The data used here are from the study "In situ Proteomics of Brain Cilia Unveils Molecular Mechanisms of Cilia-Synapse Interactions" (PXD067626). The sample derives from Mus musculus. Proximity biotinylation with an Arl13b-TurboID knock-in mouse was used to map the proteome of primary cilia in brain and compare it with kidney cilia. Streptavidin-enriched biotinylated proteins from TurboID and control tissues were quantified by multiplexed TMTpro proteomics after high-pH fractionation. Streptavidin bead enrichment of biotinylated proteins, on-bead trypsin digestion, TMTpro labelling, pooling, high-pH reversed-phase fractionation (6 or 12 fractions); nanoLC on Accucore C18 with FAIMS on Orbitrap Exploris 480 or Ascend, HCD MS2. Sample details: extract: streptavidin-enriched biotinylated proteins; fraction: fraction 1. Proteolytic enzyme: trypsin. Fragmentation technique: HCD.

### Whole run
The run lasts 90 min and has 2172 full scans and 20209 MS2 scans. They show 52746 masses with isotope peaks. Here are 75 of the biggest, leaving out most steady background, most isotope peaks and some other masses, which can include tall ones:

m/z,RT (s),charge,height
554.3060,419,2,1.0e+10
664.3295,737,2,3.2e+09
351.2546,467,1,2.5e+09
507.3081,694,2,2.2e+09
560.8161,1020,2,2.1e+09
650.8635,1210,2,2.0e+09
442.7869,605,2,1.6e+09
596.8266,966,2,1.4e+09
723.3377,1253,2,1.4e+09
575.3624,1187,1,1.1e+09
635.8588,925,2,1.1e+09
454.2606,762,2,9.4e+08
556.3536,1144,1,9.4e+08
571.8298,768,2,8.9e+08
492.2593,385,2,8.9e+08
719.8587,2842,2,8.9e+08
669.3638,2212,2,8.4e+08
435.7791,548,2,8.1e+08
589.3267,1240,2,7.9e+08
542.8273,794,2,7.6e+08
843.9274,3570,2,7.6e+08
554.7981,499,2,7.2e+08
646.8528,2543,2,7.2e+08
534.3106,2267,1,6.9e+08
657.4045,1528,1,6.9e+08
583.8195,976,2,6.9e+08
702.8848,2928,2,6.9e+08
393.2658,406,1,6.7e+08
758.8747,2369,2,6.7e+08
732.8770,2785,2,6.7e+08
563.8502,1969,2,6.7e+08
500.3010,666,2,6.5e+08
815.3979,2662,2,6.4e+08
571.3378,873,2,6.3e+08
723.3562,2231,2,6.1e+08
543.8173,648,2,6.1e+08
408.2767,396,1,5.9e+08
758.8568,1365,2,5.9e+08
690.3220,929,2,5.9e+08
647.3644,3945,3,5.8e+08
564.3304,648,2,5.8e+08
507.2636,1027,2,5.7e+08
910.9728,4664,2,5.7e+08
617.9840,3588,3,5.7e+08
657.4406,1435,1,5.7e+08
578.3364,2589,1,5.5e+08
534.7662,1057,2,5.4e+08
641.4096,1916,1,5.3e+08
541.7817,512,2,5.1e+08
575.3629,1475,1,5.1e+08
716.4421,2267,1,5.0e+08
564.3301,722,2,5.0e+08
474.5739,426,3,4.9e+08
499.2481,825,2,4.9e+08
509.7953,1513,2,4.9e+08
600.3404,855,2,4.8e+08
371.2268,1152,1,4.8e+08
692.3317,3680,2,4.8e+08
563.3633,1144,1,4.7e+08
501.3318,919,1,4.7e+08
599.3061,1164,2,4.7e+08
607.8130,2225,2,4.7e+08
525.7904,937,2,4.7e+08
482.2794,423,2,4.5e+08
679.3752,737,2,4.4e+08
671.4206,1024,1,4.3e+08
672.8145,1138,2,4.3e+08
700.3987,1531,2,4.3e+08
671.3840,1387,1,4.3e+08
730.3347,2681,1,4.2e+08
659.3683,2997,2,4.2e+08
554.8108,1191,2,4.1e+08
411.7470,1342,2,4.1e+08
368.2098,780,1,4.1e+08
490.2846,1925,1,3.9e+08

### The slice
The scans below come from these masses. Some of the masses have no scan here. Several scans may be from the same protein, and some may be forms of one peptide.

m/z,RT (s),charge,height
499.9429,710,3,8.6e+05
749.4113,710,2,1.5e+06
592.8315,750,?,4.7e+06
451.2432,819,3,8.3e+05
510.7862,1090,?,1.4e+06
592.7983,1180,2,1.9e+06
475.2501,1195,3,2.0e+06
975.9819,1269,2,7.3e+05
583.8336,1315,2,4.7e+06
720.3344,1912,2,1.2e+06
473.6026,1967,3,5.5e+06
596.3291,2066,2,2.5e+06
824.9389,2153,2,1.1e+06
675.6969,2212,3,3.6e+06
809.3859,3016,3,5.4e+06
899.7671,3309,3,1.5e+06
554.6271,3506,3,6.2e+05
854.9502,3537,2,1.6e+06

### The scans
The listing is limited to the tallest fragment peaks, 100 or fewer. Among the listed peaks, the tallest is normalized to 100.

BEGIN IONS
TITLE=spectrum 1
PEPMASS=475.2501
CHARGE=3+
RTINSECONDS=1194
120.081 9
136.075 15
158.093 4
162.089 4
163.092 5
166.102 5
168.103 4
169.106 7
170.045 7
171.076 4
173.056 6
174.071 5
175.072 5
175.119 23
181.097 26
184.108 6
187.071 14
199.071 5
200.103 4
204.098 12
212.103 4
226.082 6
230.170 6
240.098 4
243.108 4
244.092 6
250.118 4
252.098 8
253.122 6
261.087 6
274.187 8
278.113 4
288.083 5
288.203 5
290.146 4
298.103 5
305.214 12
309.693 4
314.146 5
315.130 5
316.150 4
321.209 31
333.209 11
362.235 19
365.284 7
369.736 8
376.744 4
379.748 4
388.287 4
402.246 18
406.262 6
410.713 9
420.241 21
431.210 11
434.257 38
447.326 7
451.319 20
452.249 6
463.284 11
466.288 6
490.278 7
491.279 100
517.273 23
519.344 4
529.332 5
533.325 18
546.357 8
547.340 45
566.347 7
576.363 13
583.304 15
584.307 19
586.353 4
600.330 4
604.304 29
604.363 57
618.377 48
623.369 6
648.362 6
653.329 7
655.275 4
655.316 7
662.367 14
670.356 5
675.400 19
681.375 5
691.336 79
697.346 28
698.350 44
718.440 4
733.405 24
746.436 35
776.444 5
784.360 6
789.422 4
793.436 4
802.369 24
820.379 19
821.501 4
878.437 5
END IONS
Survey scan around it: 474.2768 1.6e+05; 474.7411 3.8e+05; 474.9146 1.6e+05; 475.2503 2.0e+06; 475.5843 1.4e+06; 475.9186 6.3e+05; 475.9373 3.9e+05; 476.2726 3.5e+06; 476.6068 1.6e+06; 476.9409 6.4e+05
Annotated peaks: y1 175.119, y2 274.187, y3 402.246, y4 517.273, y5 604.304, y6 691.336, y7 820.379, b1 362.235, b2 491.279, b3 604.363, b4 733.405, y1-NH3 158.093, y7-H2O 802.369, b3-H2O 586.353, a2 463.284, a3 576.363, whole tag 305.214
Assignment: [TMTpro]-GELESSDQVR
Reliability: 0.99

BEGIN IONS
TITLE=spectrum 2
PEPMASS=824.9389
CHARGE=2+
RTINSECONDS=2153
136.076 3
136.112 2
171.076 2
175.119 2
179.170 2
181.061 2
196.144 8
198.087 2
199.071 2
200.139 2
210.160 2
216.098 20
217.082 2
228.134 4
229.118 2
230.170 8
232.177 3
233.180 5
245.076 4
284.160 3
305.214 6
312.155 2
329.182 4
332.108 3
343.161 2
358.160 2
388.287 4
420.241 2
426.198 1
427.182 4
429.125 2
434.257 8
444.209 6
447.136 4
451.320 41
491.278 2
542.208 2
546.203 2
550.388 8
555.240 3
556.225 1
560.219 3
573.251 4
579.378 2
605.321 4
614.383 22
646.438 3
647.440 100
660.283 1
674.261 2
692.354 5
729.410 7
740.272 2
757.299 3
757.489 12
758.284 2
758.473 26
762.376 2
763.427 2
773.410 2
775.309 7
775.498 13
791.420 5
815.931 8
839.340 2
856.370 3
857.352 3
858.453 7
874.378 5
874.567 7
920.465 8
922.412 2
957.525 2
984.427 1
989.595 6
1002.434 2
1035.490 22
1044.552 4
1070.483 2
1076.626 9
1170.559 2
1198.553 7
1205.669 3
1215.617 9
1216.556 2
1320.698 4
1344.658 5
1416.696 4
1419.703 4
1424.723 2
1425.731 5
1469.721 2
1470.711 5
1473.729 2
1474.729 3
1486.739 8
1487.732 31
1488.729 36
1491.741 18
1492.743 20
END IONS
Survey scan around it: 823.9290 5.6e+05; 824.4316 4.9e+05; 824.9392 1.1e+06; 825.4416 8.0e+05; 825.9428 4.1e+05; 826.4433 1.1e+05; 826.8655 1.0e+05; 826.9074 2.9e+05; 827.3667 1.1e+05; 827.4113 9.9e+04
Annotated peaks: y1 451.320, y2 614.383, y3 729.410, y4 858.453, y5 957.525, y6 1044.552, y8 1215.617, b1 434.257, b2 491.278, b3 605.321, b4 692.354, b5 791.420, b6 920.465, b7 1035.490, b8 1198.553, b5-H2O 773.410, a5 763.427, a8 1170.559, prec-H2O++ 815.931, imm(Y) 136.076, whole tag 305.214
Assignment: [TMTpro]-EGNSVEDYK[TMTpro]
Reliability: 0.99

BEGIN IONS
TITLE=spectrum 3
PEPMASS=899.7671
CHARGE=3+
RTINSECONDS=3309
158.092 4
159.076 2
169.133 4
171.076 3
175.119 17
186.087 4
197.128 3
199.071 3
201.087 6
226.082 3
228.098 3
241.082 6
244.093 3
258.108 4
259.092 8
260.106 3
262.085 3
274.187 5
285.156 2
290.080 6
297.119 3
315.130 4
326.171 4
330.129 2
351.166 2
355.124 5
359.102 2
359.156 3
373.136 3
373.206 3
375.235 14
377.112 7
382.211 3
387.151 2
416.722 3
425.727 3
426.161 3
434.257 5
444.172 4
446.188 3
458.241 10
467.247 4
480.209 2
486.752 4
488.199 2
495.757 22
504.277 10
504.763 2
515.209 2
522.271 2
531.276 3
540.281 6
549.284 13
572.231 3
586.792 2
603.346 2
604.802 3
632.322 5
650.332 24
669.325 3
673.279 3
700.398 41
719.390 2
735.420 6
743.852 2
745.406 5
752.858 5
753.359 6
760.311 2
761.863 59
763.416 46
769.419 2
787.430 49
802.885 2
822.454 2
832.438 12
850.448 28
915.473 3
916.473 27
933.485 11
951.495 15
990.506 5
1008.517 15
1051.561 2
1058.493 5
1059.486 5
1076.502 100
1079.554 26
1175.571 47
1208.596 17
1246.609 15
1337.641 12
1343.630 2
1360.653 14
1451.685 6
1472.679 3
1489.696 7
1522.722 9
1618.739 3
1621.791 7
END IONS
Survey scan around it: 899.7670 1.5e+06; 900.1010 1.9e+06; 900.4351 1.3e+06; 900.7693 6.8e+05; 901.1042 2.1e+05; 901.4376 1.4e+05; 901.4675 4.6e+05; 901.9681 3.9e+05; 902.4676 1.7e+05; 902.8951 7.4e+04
Annotated peaks: y1 175.119, y2 274.187, y3 375.235, y4 504.277, y5 603.346, y6 700.398, y7 787.430, y8 916.473, y9 1076.502, y10 1175.571, y11 1246.609, y12 1360.653, y13 1489.696, y14 1618.739, b1 434.257, b2 549.284, b3 650.332, b4 763.416, b5 850.448, b6 951.495, b7 1008.517, b8 1079.554, b9 1208.596, b10 1337.641, b11 1451.685, b12 1522.722, b13 1621.791, y1-NH3 158.092, y7-H2O 769.419, y9-H2O 1058.493, y9-NH3 1059.486, y12-NH3 1343.630, y13-NH3 1472.679, b2-H2O 531.276, b3-H2O 632.322, b4-H2O 745.406, b5-H2O 832.438, b6-H2O 933.485, b7-H2O 990.506, a4 735.420, a5 822.454, a8 1051.561, internal TG 159.076, internal PV-CO 169.133, internal NA 186.087, internal PV 197.128, internal AE 201.087, internal EN-H2O 226.082, internal EE-H2O 241.082, internal EN 244.093, internal GAE 258.108, internal EE 259.092, internal VC[Carbamidomethyl] 260.106, internal C[Carbamidomethyl]E-CO 262.085, internal NAV 285.156, internal C[Carbamidomethyl]E 290.080, internal ENA-H2O 297.119, internal ENA 315.130, internal PVE 326.171, internal AEE 330.129, internal EEN-H2O 355.124, internal C[Carbamidomethyl]ES-H2O 359.102, internal TGAE 359.156, internal EEN 373.136, internal C[Carbamidomethyl]ES 377.112, internal GAEE 387.151, internal AEEN 444.172
Assignment: [TMTpro]-EDTLSTGAEENAVC[Carbamidomethyl]ESPVETVR
Reliability: 0.99

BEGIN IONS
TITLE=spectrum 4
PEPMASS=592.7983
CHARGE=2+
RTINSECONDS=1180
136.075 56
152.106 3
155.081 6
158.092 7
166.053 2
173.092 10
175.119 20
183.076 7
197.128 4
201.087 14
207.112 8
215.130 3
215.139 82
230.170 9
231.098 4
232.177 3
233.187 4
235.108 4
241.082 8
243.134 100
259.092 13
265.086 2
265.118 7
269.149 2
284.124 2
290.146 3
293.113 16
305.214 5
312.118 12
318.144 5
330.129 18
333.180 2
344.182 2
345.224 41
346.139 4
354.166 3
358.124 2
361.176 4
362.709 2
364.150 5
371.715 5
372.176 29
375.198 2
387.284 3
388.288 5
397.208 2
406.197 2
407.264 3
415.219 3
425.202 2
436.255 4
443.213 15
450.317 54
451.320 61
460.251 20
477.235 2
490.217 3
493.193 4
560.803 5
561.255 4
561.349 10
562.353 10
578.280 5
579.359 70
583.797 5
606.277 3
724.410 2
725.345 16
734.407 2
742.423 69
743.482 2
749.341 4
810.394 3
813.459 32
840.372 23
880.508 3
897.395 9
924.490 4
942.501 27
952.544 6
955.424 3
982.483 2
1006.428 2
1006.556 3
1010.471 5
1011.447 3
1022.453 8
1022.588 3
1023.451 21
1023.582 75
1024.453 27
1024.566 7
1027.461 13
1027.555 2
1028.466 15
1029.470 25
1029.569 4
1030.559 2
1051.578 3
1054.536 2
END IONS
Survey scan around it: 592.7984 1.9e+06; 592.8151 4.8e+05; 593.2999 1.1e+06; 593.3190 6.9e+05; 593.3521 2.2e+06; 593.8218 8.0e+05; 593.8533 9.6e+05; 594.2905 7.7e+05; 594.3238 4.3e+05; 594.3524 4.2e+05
Annotated peaks: y1 175.119, y3 345.224, y4 460.251, y7 749.341, b1 436.255, b4 725.345, b5 840.372, b6 897.395, b7 1010.471, y1-NH3 158.092, a7 982.483, prec-H2O++ 583.797, whole tag 305.214
Assignment: [TMTpro]-MSSDDGIR
Reliability: 0.90

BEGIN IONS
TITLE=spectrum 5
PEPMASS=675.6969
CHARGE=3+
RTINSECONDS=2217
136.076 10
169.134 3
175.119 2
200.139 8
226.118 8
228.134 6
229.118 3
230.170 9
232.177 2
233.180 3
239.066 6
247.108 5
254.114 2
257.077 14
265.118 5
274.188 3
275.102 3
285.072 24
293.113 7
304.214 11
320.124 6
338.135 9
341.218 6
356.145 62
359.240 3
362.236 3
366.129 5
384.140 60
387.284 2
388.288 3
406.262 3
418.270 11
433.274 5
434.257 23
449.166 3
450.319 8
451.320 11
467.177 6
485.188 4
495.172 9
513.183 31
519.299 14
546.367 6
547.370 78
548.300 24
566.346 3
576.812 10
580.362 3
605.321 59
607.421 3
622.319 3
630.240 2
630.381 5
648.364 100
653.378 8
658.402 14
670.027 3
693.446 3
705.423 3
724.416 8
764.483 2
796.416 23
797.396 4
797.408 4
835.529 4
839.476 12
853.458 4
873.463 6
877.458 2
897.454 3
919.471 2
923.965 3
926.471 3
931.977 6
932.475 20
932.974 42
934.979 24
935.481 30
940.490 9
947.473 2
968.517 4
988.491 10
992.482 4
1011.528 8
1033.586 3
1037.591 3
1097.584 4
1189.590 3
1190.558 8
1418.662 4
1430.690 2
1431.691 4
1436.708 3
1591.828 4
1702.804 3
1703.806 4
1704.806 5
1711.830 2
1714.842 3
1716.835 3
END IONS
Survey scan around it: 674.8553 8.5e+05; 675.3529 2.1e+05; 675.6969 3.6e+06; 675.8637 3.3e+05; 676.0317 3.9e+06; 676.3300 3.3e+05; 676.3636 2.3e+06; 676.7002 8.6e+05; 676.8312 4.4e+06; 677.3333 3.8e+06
Annotated peaks: y1 451.320, y2 607.421, y2++ 304.214, y4 835.529, y4++ 418.270, y6 1037.591, y6++ 519.299, y7++ 576.812, y11 1591.828, y11++ 796.416, b1 434.257, b3 630.381, b5 873.463, b6 988.491, b8 1190.558, b10 1418.662, y3-NH3 705.423, a1 406.262, prec-NH3+++ 670.027
Assignment: [TMTpro]-EPVQDDSDLDRK[TMTpro]
Reliability: 0.99

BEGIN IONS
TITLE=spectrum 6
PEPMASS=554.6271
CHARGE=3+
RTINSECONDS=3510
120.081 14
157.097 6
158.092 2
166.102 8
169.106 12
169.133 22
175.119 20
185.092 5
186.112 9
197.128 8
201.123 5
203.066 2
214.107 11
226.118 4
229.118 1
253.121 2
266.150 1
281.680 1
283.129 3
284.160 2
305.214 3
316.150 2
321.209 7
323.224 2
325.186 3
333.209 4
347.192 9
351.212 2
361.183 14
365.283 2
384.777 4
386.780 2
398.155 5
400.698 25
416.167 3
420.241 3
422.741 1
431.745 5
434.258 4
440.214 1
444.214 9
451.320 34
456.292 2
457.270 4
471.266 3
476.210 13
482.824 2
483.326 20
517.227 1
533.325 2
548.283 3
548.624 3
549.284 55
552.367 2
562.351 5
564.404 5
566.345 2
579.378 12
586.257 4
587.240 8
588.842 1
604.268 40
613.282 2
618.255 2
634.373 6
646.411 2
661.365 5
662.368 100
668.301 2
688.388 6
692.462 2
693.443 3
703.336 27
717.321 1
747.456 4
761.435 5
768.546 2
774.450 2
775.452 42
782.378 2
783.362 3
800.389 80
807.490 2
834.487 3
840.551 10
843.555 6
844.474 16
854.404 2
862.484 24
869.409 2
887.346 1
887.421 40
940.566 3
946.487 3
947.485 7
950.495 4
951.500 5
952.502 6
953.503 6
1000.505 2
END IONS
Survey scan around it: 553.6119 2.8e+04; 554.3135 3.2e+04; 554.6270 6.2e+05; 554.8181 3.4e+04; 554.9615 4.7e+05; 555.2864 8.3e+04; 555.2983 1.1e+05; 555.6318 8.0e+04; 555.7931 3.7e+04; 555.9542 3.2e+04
Annotated peaks: y1 175.119, y3 361.183, y4 476.210, y5 604.268, y6 703.336, y7 800.389, y7++ 400.698, y8 887.421, y8++ 444.214, y9 1000.505, b1 434.258, b2 549.284, b3 662.368, b4 775.452, b5 862.484, y1-NH3 158.092, y5-H2O 586.257, y5-NH3 587.240, y7-H2O 782.378, y7-NH3 783.362, y8-H2O 869.409, b5-H2O 844.474, a3 634.373, a4 747.456, a5 834.487, prec-H2O+++ 548.624, internal SP-CO 157.097, internal PV-CO 169.133, internal SP 185.092, internal PV 197.128, internal LS 201.123, internal DL 229.118, internal SPV-H2O 266.150, internal SPV 284.160, internal PVQ 325.186, internal PVQD 440.214, whole tag 305.214
Assignment: [TMTpro]-EDLLSPVQDADR
Reliability: 0.99

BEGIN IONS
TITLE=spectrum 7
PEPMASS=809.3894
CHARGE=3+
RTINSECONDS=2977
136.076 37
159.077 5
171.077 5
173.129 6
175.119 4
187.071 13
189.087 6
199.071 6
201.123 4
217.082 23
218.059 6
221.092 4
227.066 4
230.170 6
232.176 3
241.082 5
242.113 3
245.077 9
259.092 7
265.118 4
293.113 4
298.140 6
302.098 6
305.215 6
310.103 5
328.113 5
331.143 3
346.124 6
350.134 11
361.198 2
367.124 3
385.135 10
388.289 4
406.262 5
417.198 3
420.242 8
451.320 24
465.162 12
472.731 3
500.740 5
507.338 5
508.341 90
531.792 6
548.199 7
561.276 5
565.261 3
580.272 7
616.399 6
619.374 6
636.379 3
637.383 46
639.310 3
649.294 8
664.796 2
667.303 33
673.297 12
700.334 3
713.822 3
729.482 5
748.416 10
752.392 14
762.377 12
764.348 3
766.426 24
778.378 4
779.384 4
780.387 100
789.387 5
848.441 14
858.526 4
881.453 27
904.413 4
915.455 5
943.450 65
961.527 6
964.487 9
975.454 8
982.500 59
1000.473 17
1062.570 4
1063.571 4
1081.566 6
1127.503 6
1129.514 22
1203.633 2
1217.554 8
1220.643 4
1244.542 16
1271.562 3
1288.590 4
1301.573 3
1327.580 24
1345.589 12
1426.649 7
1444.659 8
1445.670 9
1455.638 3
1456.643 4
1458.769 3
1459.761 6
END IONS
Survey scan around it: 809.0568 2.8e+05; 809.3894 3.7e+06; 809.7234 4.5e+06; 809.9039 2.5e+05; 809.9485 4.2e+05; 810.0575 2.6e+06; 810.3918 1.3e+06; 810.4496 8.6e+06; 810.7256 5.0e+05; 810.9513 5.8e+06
Annotated peaks: y1 451.320, y2 508.341, y3 637.383, y4 766.426, y5 881.453, y6 982.500, y7 1081.566, b1 420.242, b2 580.272, b3 667.303, b4 780.387, b5 943.450, b6 1000.473, b7 1129.514, b8 1244.542, b9 1345.589, b10 1444.659, y3-H2O 619.374, y4-H2O 748.416, y6-H2O 964.487, b3-H2O 649.294, b4-H2O 762.377, b9-H2O 1327.580, b10-H2O 1426.649, a3 639.310, a4 752.392, a5 915.455, internal GE-CO 159.077, internal SI-CO 173.129, internal GE 187.071, internal DT-CO 189.087, internal DT-H2O 199.071, internal SI 201.123, internal DT 217.082, internal YG 221.092, internal ED-H2O 227.066, internal EE-H2O 241.082, internal ED 245.077, internal EE 259.092, internal GED 302.098, internal EDT-H2O 328.113, internal EDT 346.124, internal YGE 350.134, internal DTVT 417.198, internal YGED 465.162, imm(Y) 136.076, whole tag 305.215, b10 13C 1445.670
Assignment: [TMTpro]-DC[Carbamidomethyl]SIYGEDTVTDEEGK[TMTpro]
Reliability: 0.99

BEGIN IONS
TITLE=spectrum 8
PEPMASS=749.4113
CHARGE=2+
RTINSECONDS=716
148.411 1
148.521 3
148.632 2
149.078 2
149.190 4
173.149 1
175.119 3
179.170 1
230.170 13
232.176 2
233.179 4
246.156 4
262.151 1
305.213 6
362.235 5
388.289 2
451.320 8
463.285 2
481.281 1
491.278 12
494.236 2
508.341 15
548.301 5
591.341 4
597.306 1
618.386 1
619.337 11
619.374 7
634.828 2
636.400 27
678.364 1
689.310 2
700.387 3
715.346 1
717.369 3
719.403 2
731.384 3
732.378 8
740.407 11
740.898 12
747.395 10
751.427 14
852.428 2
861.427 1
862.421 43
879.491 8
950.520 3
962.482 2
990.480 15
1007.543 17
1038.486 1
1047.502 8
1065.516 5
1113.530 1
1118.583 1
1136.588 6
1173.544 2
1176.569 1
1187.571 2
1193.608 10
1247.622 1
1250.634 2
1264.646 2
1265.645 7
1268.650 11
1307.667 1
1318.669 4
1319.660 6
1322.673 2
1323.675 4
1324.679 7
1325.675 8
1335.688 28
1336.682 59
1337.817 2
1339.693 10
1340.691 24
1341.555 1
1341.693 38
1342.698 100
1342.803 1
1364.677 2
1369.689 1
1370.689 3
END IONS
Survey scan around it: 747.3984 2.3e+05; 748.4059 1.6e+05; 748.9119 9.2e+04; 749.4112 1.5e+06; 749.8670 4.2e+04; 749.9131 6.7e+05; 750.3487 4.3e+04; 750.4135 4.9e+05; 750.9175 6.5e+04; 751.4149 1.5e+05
Annotated peaks: y1 451.320, y2 508.341, y3 636.400, y4 751.427, y5 879.491, y6 950.520, y7 1007.543, y8 1136.588, b1 362.235, b2 491.278, b3 548.301, b4 619.337, b5 747.395, b6 862.421, b7 990.480, b8 1047.502, y3-H2O 618.386, y3-NH3 619.374, y8-H2O 1118.583, a2 463.285, a4 591.341, a5 719.403, a7 962.482, prec-H2O++ 740.407, prec-NH3++ 740.898, whole tag 305.213
Assignment: [TMTpro]-GEGAQN[Deamidated]QGK[TMTpro]
Reliability: 0.99

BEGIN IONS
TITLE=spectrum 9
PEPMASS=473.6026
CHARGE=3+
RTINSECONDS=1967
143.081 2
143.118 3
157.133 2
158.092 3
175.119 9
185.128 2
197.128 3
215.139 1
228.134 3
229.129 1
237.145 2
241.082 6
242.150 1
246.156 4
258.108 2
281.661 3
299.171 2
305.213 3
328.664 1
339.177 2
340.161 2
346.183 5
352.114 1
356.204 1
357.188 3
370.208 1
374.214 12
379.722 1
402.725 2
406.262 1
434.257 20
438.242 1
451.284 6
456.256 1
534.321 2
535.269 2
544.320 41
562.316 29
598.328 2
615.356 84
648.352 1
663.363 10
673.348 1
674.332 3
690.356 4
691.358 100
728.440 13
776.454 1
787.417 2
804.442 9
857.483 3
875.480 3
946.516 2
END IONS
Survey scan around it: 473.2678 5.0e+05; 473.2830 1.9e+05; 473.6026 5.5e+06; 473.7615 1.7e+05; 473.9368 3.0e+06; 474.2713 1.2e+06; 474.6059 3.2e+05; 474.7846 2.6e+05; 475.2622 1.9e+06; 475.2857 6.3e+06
Annotated peaks: y1 175.119, y2 246.156, y3 374.214, y4++ 237.145, y5 544.320, y6 615.356, y7 728.440, y8 857.483, b1 434.257, b2 562.316, b3 691.358, b4 804.442, b5 875.480, b6 946.516, y1-NH3 158.092, y2-NH3 229.129, y3-H2O 356.204, y3-NH3 357.188, y4-NH3 456.256, y6-NH3 598.328, b3-H2O 673.348, b3-NH3 674.332, b4-NH3 787.417, a1 406.262, a2 534.321, a3 663.363, internal AA 143.081, internal IA-CO 157.133, internal IA 185.128, internal VQ 228.134, internal AAV 242.150, internal QE 258.108, internal AVQ 299.171, internal AAVQ 370.208, whole tag 305.213
Assignment: [TMTpro]-EQEIAAVQAR
Reliability: 0.99

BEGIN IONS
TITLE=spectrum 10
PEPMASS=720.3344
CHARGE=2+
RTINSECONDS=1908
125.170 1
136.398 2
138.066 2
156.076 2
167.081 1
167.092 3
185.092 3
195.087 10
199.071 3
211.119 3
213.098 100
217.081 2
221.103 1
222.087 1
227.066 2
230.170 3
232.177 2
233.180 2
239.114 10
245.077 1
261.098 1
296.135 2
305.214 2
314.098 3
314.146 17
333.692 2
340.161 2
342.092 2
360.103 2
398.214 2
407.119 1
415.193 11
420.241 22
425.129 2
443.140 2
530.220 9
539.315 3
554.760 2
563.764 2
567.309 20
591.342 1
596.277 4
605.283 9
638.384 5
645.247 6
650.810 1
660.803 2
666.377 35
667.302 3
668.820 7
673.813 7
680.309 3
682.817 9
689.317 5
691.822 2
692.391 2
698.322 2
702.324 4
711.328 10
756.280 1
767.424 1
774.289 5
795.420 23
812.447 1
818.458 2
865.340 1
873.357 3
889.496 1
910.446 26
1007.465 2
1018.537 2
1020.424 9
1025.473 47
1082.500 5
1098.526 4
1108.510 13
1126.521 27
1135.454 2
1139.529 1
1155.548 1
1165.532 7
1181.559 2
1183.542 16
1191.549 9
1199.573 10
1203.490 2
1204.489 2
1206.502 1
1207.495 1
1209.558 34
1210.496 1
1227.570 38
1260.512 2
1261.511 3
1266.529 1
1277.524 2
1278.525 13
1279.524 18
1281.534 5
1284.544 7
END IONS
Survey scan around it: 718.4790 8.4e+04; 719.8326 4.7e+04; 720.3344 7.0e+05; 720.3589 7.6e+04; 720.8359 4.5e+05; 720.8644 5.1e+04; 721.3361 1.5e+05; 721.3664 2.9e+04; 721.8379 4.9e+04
Annotated peaks: y2 213.098, y3 314.146, y4 415.193, y5 530.220, y6 645.247, y7 774.289, y8 873.357, y9 1020.424, b1 420.241, b2 567.309, b3 666.377, b4 795.420, b5 910.446, b6 1025.473, b7 1126.521, b8 1227.570, b9++ 682.817, y2-H2O 195.087, y3-H2O 296.135, y7-H2O 756.280, b6-H2O 1007.465, b7-H2O 1108.510, b8-H2O 1209.558, b9-H2O++ 673.813, a2 539.315, a3 638.384, a4 767.424, a7 1098.526, a8 1199.573, prec-H2O++ 711.328, internal DT-H2O 199.071, internal TH-CO 211.119, internal DT 217.081, internal TH-H2O 221.103, internal ED-H2O 227.066, internal TH 239.114, internal ED 245.077, internal TTH 340.161, internal EDD-H2O 342.092, internal EDD 360.103, whole tag 305.214
Assignment: [TMTpro]-DFVEDDTTHG
Reliability: 0.99

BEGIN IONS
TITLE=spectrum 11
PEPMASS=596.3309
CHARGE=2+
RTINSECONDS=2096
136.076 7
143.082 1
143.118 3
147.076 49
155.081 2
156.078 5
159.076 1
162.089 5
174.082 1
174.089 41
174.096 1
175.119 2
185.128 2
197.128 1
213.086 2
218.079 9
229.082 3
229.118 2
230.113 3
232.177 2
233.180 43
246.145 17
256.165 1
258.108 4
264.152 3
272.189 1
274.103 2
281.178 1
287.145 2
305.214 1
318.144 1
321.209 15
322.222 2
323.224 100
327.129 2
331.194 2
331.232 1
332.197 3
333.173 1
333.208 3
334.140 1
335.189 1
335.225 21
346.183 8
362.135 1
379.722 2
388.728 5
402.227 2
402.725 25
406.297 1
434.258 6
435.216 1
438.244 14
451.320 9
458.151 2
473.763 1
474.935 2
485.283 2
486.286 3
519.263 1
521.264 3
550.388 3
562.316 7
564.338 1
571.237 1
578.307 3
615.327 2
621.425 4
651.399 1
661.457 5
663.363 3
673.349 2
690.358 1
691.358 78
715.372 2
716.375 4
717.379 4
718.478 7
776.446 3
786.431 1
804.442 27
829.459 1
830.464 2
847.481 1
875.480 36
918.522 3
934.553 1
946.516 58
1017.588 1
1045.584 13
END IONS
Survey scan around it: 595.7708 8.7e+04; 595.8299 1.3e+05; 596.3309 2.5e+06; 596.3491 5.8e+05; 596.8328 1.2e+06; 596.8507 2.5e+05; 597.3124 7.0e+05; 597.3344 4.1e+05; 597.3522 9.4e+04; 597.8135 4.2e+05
Compared with scan 9, this peptide measures about 227.14 Da lighter. Shared peaks include that scan's b1, b2, b3, b4, b5 and b6. Moved by the same mass: that scan's y3 to 147.076 (y1 here).
Annotated peaks: y1 147.076, y2 246.145, b1 434.258, b2 562.316, b3 691.358, b4 804.442, b5 875.480, b6 946.516, b7 1045.584, y2-NH3 229.118, b3-H2O 673.349, b4-H2O 786.431, a3 663.363, a4 776.446, a5 847.481, a6 918.522, a7 1017.588, internal AA 143.082, internal IA 185.128, internal QE-CO 230.113, internal IAA 256.165, internal QE 258.108, whole tag 305.214
Assignment: [TMTpro]-EQEIAAVQ
Reliability: 0.99

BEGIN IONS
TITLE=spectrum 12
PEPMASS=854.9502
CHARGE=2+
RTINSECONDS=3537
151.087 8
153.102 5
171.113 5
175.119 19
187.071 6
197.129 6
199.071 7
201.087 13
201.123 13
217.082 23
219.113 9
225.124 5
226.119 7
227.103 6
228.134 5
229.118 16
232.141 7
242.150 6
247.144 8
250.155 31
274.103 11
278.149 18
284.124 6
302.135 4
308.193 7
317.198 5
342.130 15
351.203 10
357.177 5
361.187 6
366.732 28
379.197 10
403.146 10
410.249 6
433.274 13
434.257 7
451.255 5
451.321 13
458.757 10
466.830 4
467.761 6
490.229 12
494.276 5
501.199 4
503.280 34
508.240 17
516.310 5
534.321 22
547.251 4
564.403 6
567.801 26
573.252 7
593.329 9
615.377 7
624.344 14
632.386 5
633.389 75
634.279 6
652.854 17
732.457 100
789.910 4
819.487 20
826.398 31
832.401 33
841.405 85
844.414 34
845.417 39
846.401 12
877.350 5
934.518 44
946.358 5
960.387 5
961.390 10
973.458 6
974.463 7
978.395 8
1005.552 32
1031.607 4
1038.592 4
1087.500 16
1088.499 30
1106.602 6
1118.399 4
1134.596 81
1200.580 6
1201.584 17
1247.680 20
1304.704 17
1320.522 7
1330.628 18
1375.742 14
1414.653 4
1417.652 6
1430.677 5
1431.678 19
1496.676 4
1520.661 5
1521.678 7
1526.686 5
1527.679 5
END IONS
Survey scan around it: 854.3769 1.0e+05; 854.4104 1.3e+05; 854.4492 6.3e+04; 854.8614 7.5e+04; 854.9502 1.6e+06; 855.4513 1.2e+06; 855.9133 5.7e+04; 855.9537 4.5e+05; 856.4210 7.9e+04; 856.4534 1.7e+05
Annotated peaks: b1 433.274, b2 534.321, b3 633.389, b4 732.457, b5 819.487, b6 934.518, b7 1005.552, b8 1134.596, b9 1247.680, b10 1304.704, b11 1375.742, y2-H2O 217.082, b2-H2O 516.310, b3-H2O 615.377, a8 1106.602, internal GAV 228.134, internal LGA 242.150, internal SDA 274.103, internal VSD-H2O 284.124, internal VSD 302.135, internal GAVE 357.177, internal SDAE 403.146
Assignment: [TMTpro]-QTVVSDAELGAVES
Reliability: 0.99

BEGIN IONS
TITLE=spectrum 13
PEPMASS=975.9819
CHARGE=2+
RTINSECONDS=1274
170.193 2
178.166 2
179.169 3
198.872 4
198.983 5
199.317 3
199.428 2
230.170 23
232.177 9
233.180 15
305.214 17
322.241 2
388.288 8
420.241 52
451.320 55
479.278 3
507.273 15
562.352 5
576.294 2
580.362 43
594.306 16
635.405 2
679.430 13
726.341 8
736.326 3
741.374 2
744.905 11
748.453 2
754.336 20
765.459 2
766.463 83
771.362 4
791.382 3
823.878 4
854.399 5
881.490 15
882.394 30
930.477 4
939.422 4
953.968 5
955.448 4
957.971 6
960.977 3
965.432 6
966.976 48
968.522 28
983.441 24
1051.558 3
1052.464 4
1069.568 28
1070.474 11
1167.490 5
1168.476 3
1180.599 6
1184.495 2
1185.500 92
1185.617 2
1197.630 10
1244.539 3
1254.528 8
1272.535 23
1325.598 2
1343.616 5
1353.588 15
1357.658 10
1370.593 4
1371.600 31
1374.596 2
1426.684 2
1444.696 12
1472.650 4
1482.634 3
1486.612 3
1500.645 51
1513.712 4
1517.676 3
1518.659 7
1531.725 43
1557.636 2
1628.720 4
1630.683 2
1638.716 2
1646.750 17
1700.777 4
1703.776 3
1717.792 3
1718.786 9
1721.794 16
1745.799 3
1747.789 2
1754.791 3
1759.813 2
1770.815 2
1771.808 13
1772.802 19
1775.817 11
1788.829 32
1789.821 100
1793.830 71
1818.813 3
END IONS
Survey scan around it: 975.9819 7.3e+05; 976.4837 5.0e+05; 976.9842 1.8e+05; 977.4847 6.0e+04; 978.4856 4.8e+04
Annotated peaks: y1 451.320, y2 580.362, y3 679.430, y4 766.463, y5 881.490, y6 968.522, y7 1069.568, y8 1197.630, y9 1357.658, y10 1444.696, y11 1531.725, b1 420.241, b2 507.273, b3 594.306, b4 754.336, b5 882.394, b6 983.441, b7 1070.474, b8 1185.500, b9 1272.535, b10 1371.600, b11 1500.645, y2-H2O 562.352, y4-H2O 748.453, y7-H2O 1051.558, y8-NH3 1180.599, y10-H2O 1426.684, y11-H2O 1513.712, b3-H2O 576.294, b4-H2O 736.326, b6-H2O 965.432, b7-H2O 1052.464, b8-H2O 1167.490, b8-NH3 1168.476, b9-H2O 1254.528, b10-H2O 1353.588, b11-H2O 1482.634, a2 479.278, a4 726.341, a5 854.399, a6 955.448, a9 1244.539, a11 1472.650, prec-H2O++ 966.976, whole tag 305.214
Assignment: [TMTpro]-DSSC[Carbamidomethyl]QTSN[Deamidated]SVEK[TMTpro]
Reliability: 0.99

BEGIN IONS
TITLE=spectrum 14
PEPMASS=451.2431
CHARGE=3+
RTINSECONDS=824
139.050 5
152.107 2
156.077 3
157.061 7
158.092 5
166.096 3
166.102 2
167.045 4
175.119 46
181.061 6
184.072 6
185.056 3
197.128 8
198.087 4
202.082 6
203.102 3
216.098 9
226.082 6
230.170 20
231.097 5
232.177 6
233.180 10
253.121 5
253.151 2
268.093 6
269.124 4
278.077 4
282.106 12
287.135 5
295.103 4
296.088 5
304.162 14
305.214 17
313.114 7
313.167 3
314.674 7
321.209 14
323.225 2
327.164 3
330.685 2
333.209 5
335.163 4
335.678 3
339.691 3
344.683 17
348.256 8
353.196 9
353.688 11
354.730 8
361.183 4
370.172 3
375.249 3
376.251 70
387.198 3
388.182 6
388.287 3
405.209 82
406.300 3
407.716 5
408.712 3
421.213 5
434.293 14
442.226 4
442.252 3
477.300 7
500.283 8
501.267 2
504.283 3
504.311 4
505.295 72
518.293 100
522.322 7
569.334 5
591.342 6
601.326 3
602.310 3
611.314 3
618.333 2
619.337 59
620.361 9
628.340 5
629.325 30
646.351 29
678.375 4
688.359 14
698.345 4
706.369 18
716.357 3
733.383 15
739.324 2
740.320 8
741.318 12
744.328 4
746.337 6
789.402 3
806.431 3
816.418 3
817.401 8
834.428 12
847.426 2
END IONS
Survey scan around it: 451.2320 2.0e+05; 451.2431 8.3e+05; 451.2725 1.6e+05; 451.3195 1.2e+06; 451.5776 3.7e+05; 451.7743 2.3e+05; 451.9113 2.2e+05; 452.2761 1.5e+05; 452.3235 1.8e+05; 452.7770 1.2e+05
Annotated peaks: y1 175.119, y2 304.162, y3 405.209, y4 518.293, y5 646.351, y6 733.383, y7 847.426, b1 376.251, b2 505.295, b3 619.337, b4 706.369, b5 834.428, y1-NH3 158.092, y2-NH3 287.135, y3-H2O 387.198, y3-NH3 388.182, y4-H2O 500.283, y4-NH3 501.267, y5-H2O 628.340, y5-NH3 629.325, y5-H2O++ 314.674, y6-NH3 716.357, b3-H2O 601.326, b3-NH3 602.310, b4-H2O 688.359, b5-H2O 816.418, b5-NH3 817.401, a1 348.256, a2 477.300, a3 591.342, a4 678.375, a5 806.431, internal NS-H2O 184.072, internal SQ-H2O 198.087, internal NS 202.082, internal TE-CO 203.102, internal SQ 216.098, internal TE 231.097, whole tag 305.214
Assignment: [TMTpro]-AENSQLTER
Reliability: 0.99

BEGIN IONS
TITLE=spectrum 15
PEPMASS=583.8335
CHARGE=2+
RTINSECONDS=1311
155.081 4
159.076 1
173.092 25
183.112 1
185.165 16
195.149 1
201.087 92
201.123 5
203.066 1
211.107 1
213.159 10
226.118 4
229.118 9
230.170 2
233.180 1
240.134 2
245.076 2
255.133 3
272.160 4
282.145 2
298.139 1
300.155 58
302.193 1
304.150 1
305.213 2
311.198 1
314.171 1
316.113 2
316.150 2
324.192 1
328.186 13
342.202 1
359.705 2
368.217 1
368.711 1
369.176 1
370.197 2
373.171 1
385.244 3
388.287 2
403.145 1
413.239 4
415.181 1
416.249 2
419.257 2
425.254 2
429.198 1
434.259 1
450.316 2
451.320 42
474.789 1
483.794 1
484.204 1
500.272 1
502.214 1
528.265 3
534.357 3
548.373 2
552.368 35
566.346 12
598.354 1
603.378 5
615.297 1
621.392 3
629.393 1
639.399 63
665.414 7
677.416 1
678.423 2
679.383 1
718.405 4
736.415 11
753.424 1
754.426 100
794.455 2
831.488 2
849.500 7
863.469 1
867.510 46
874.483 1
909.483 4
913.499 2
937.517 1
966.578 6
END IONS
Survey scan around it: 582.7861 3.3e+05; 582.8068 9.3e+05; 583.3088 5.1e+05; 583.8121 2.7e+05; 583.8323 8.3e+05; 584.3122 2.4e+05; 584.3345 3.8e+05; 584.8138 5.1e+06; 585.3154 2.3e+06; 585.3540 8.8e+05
Annotated peaks: y1 451.320, y2 552.368, y3 639.399, y4 754.426, y5 867.510, y5++ 434.259, y6 966.578, y6++ 483.794, b2 201.087, b3 300.155, b4 413.239, b5 528.265, b6 615.297, y2-H2O 534.357, y3-H2O 621.392, y4-H2O 736.415, y4-H2O++ 368.711, y5-H2O 849.500, y5-H2O++ 425.254, y6-H2O++ 474.789, b3-H2O 282.145, a2 173.092, a3 272.160, a4 385.244, a5 500.272, internal VL-CO 185.165, internal EV-CO 201.123, internal DS 203.066, internal EV-H2O 211.107, internal VL 213.159, internal EV 229.118, internal LDS-H2O 298.139, internal LDS 316.150, internal EVL-H2O 324.192, internal VLD 328.186, internal EVL 342.202, whole tag 305.213
Assignment: AEVLDSTK[TMTpro]
Reliability: 0.99

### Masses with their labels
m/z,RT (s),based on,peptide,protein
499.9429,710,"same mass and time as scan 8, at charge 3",[TMTpro]-GEGAQN[Deamidated]QGK[TMTpro],Rrbp1
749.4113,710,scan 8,[TMTpro]-GEGAQN[Deamidated]QGK[TMTpro],Rrbp1
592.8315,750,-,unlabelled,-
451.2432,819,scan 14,[TMTpro]-AENSQLTER,Rrbp1
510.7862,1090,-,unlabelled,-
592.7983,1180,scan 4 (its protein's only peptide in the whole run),[TMTpro]-MSSDDGIR,Sntb1 (rests on one peptide)
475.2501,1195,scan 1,[TMTpro]-GELESSDQVR,Rrbp1
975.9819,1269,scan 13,[TMTpro]-DSSC[Carbamidomethyl]QTSN[Deamidated]SVEK[TMTpro],Bcas1
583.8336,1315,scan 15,AEVLDSTK[TMTpro],Uqcrfs1
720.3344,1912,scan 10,[TMTpro]-DFVEDDTTHG,Smc3
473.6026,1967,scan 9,[TMTpro]-EQEIAAVQAR,Rrbp1
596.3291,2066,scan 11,[TMTpro]-EQEIAAVQ,Rrbp1
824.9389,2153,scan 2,[TMTpro]-EGNSVEDYK[TMTpro],Slitrk5
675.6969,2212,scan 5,[TMTpro]-EPVQDDSDLDRK[TMTpro],Dync1i1
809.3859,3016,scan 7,[TMTpro]-DC[Carbamidomethyl]SIYGEDTVTDEEGK[TMTpro],Nomo1
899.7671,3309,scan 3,[TMTpro]-EDTLSTGAEENAVC[Carbamidomethyl]ESPVETVR,Bcas1
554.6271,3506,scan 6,[TMTpro]-EDLLSPVQDADR,Slitrk5
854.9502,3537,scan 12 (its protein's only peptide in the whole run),[TMTpro]-QTVVSDAELGAVES,Wdr11 (rests on one peptide)

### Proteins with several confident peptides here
- Scans 1, 8, 9, 11 and 14: 5 peptides of Ribosome-binding protein 1 (Rrbp1, Q99PL5). These scans cover residues 211-219, 955-964, 1151-1159 and 1385-1394 of its 1605 residues.
- Scans 2 and 6: 2 peptides of SLIT and NTRK-like protein 5 (Slitrk5, Q810B7). These scans cover residues 770-778 and 841-852 of its 957 residues.
- Scans 3 and 13: 2 peptides of Breast carcinoma-amplified sequence 1 homolog (Bcas1, Q80YN3). These scans cover residues 428-449 and 511-522 of its 633 residues.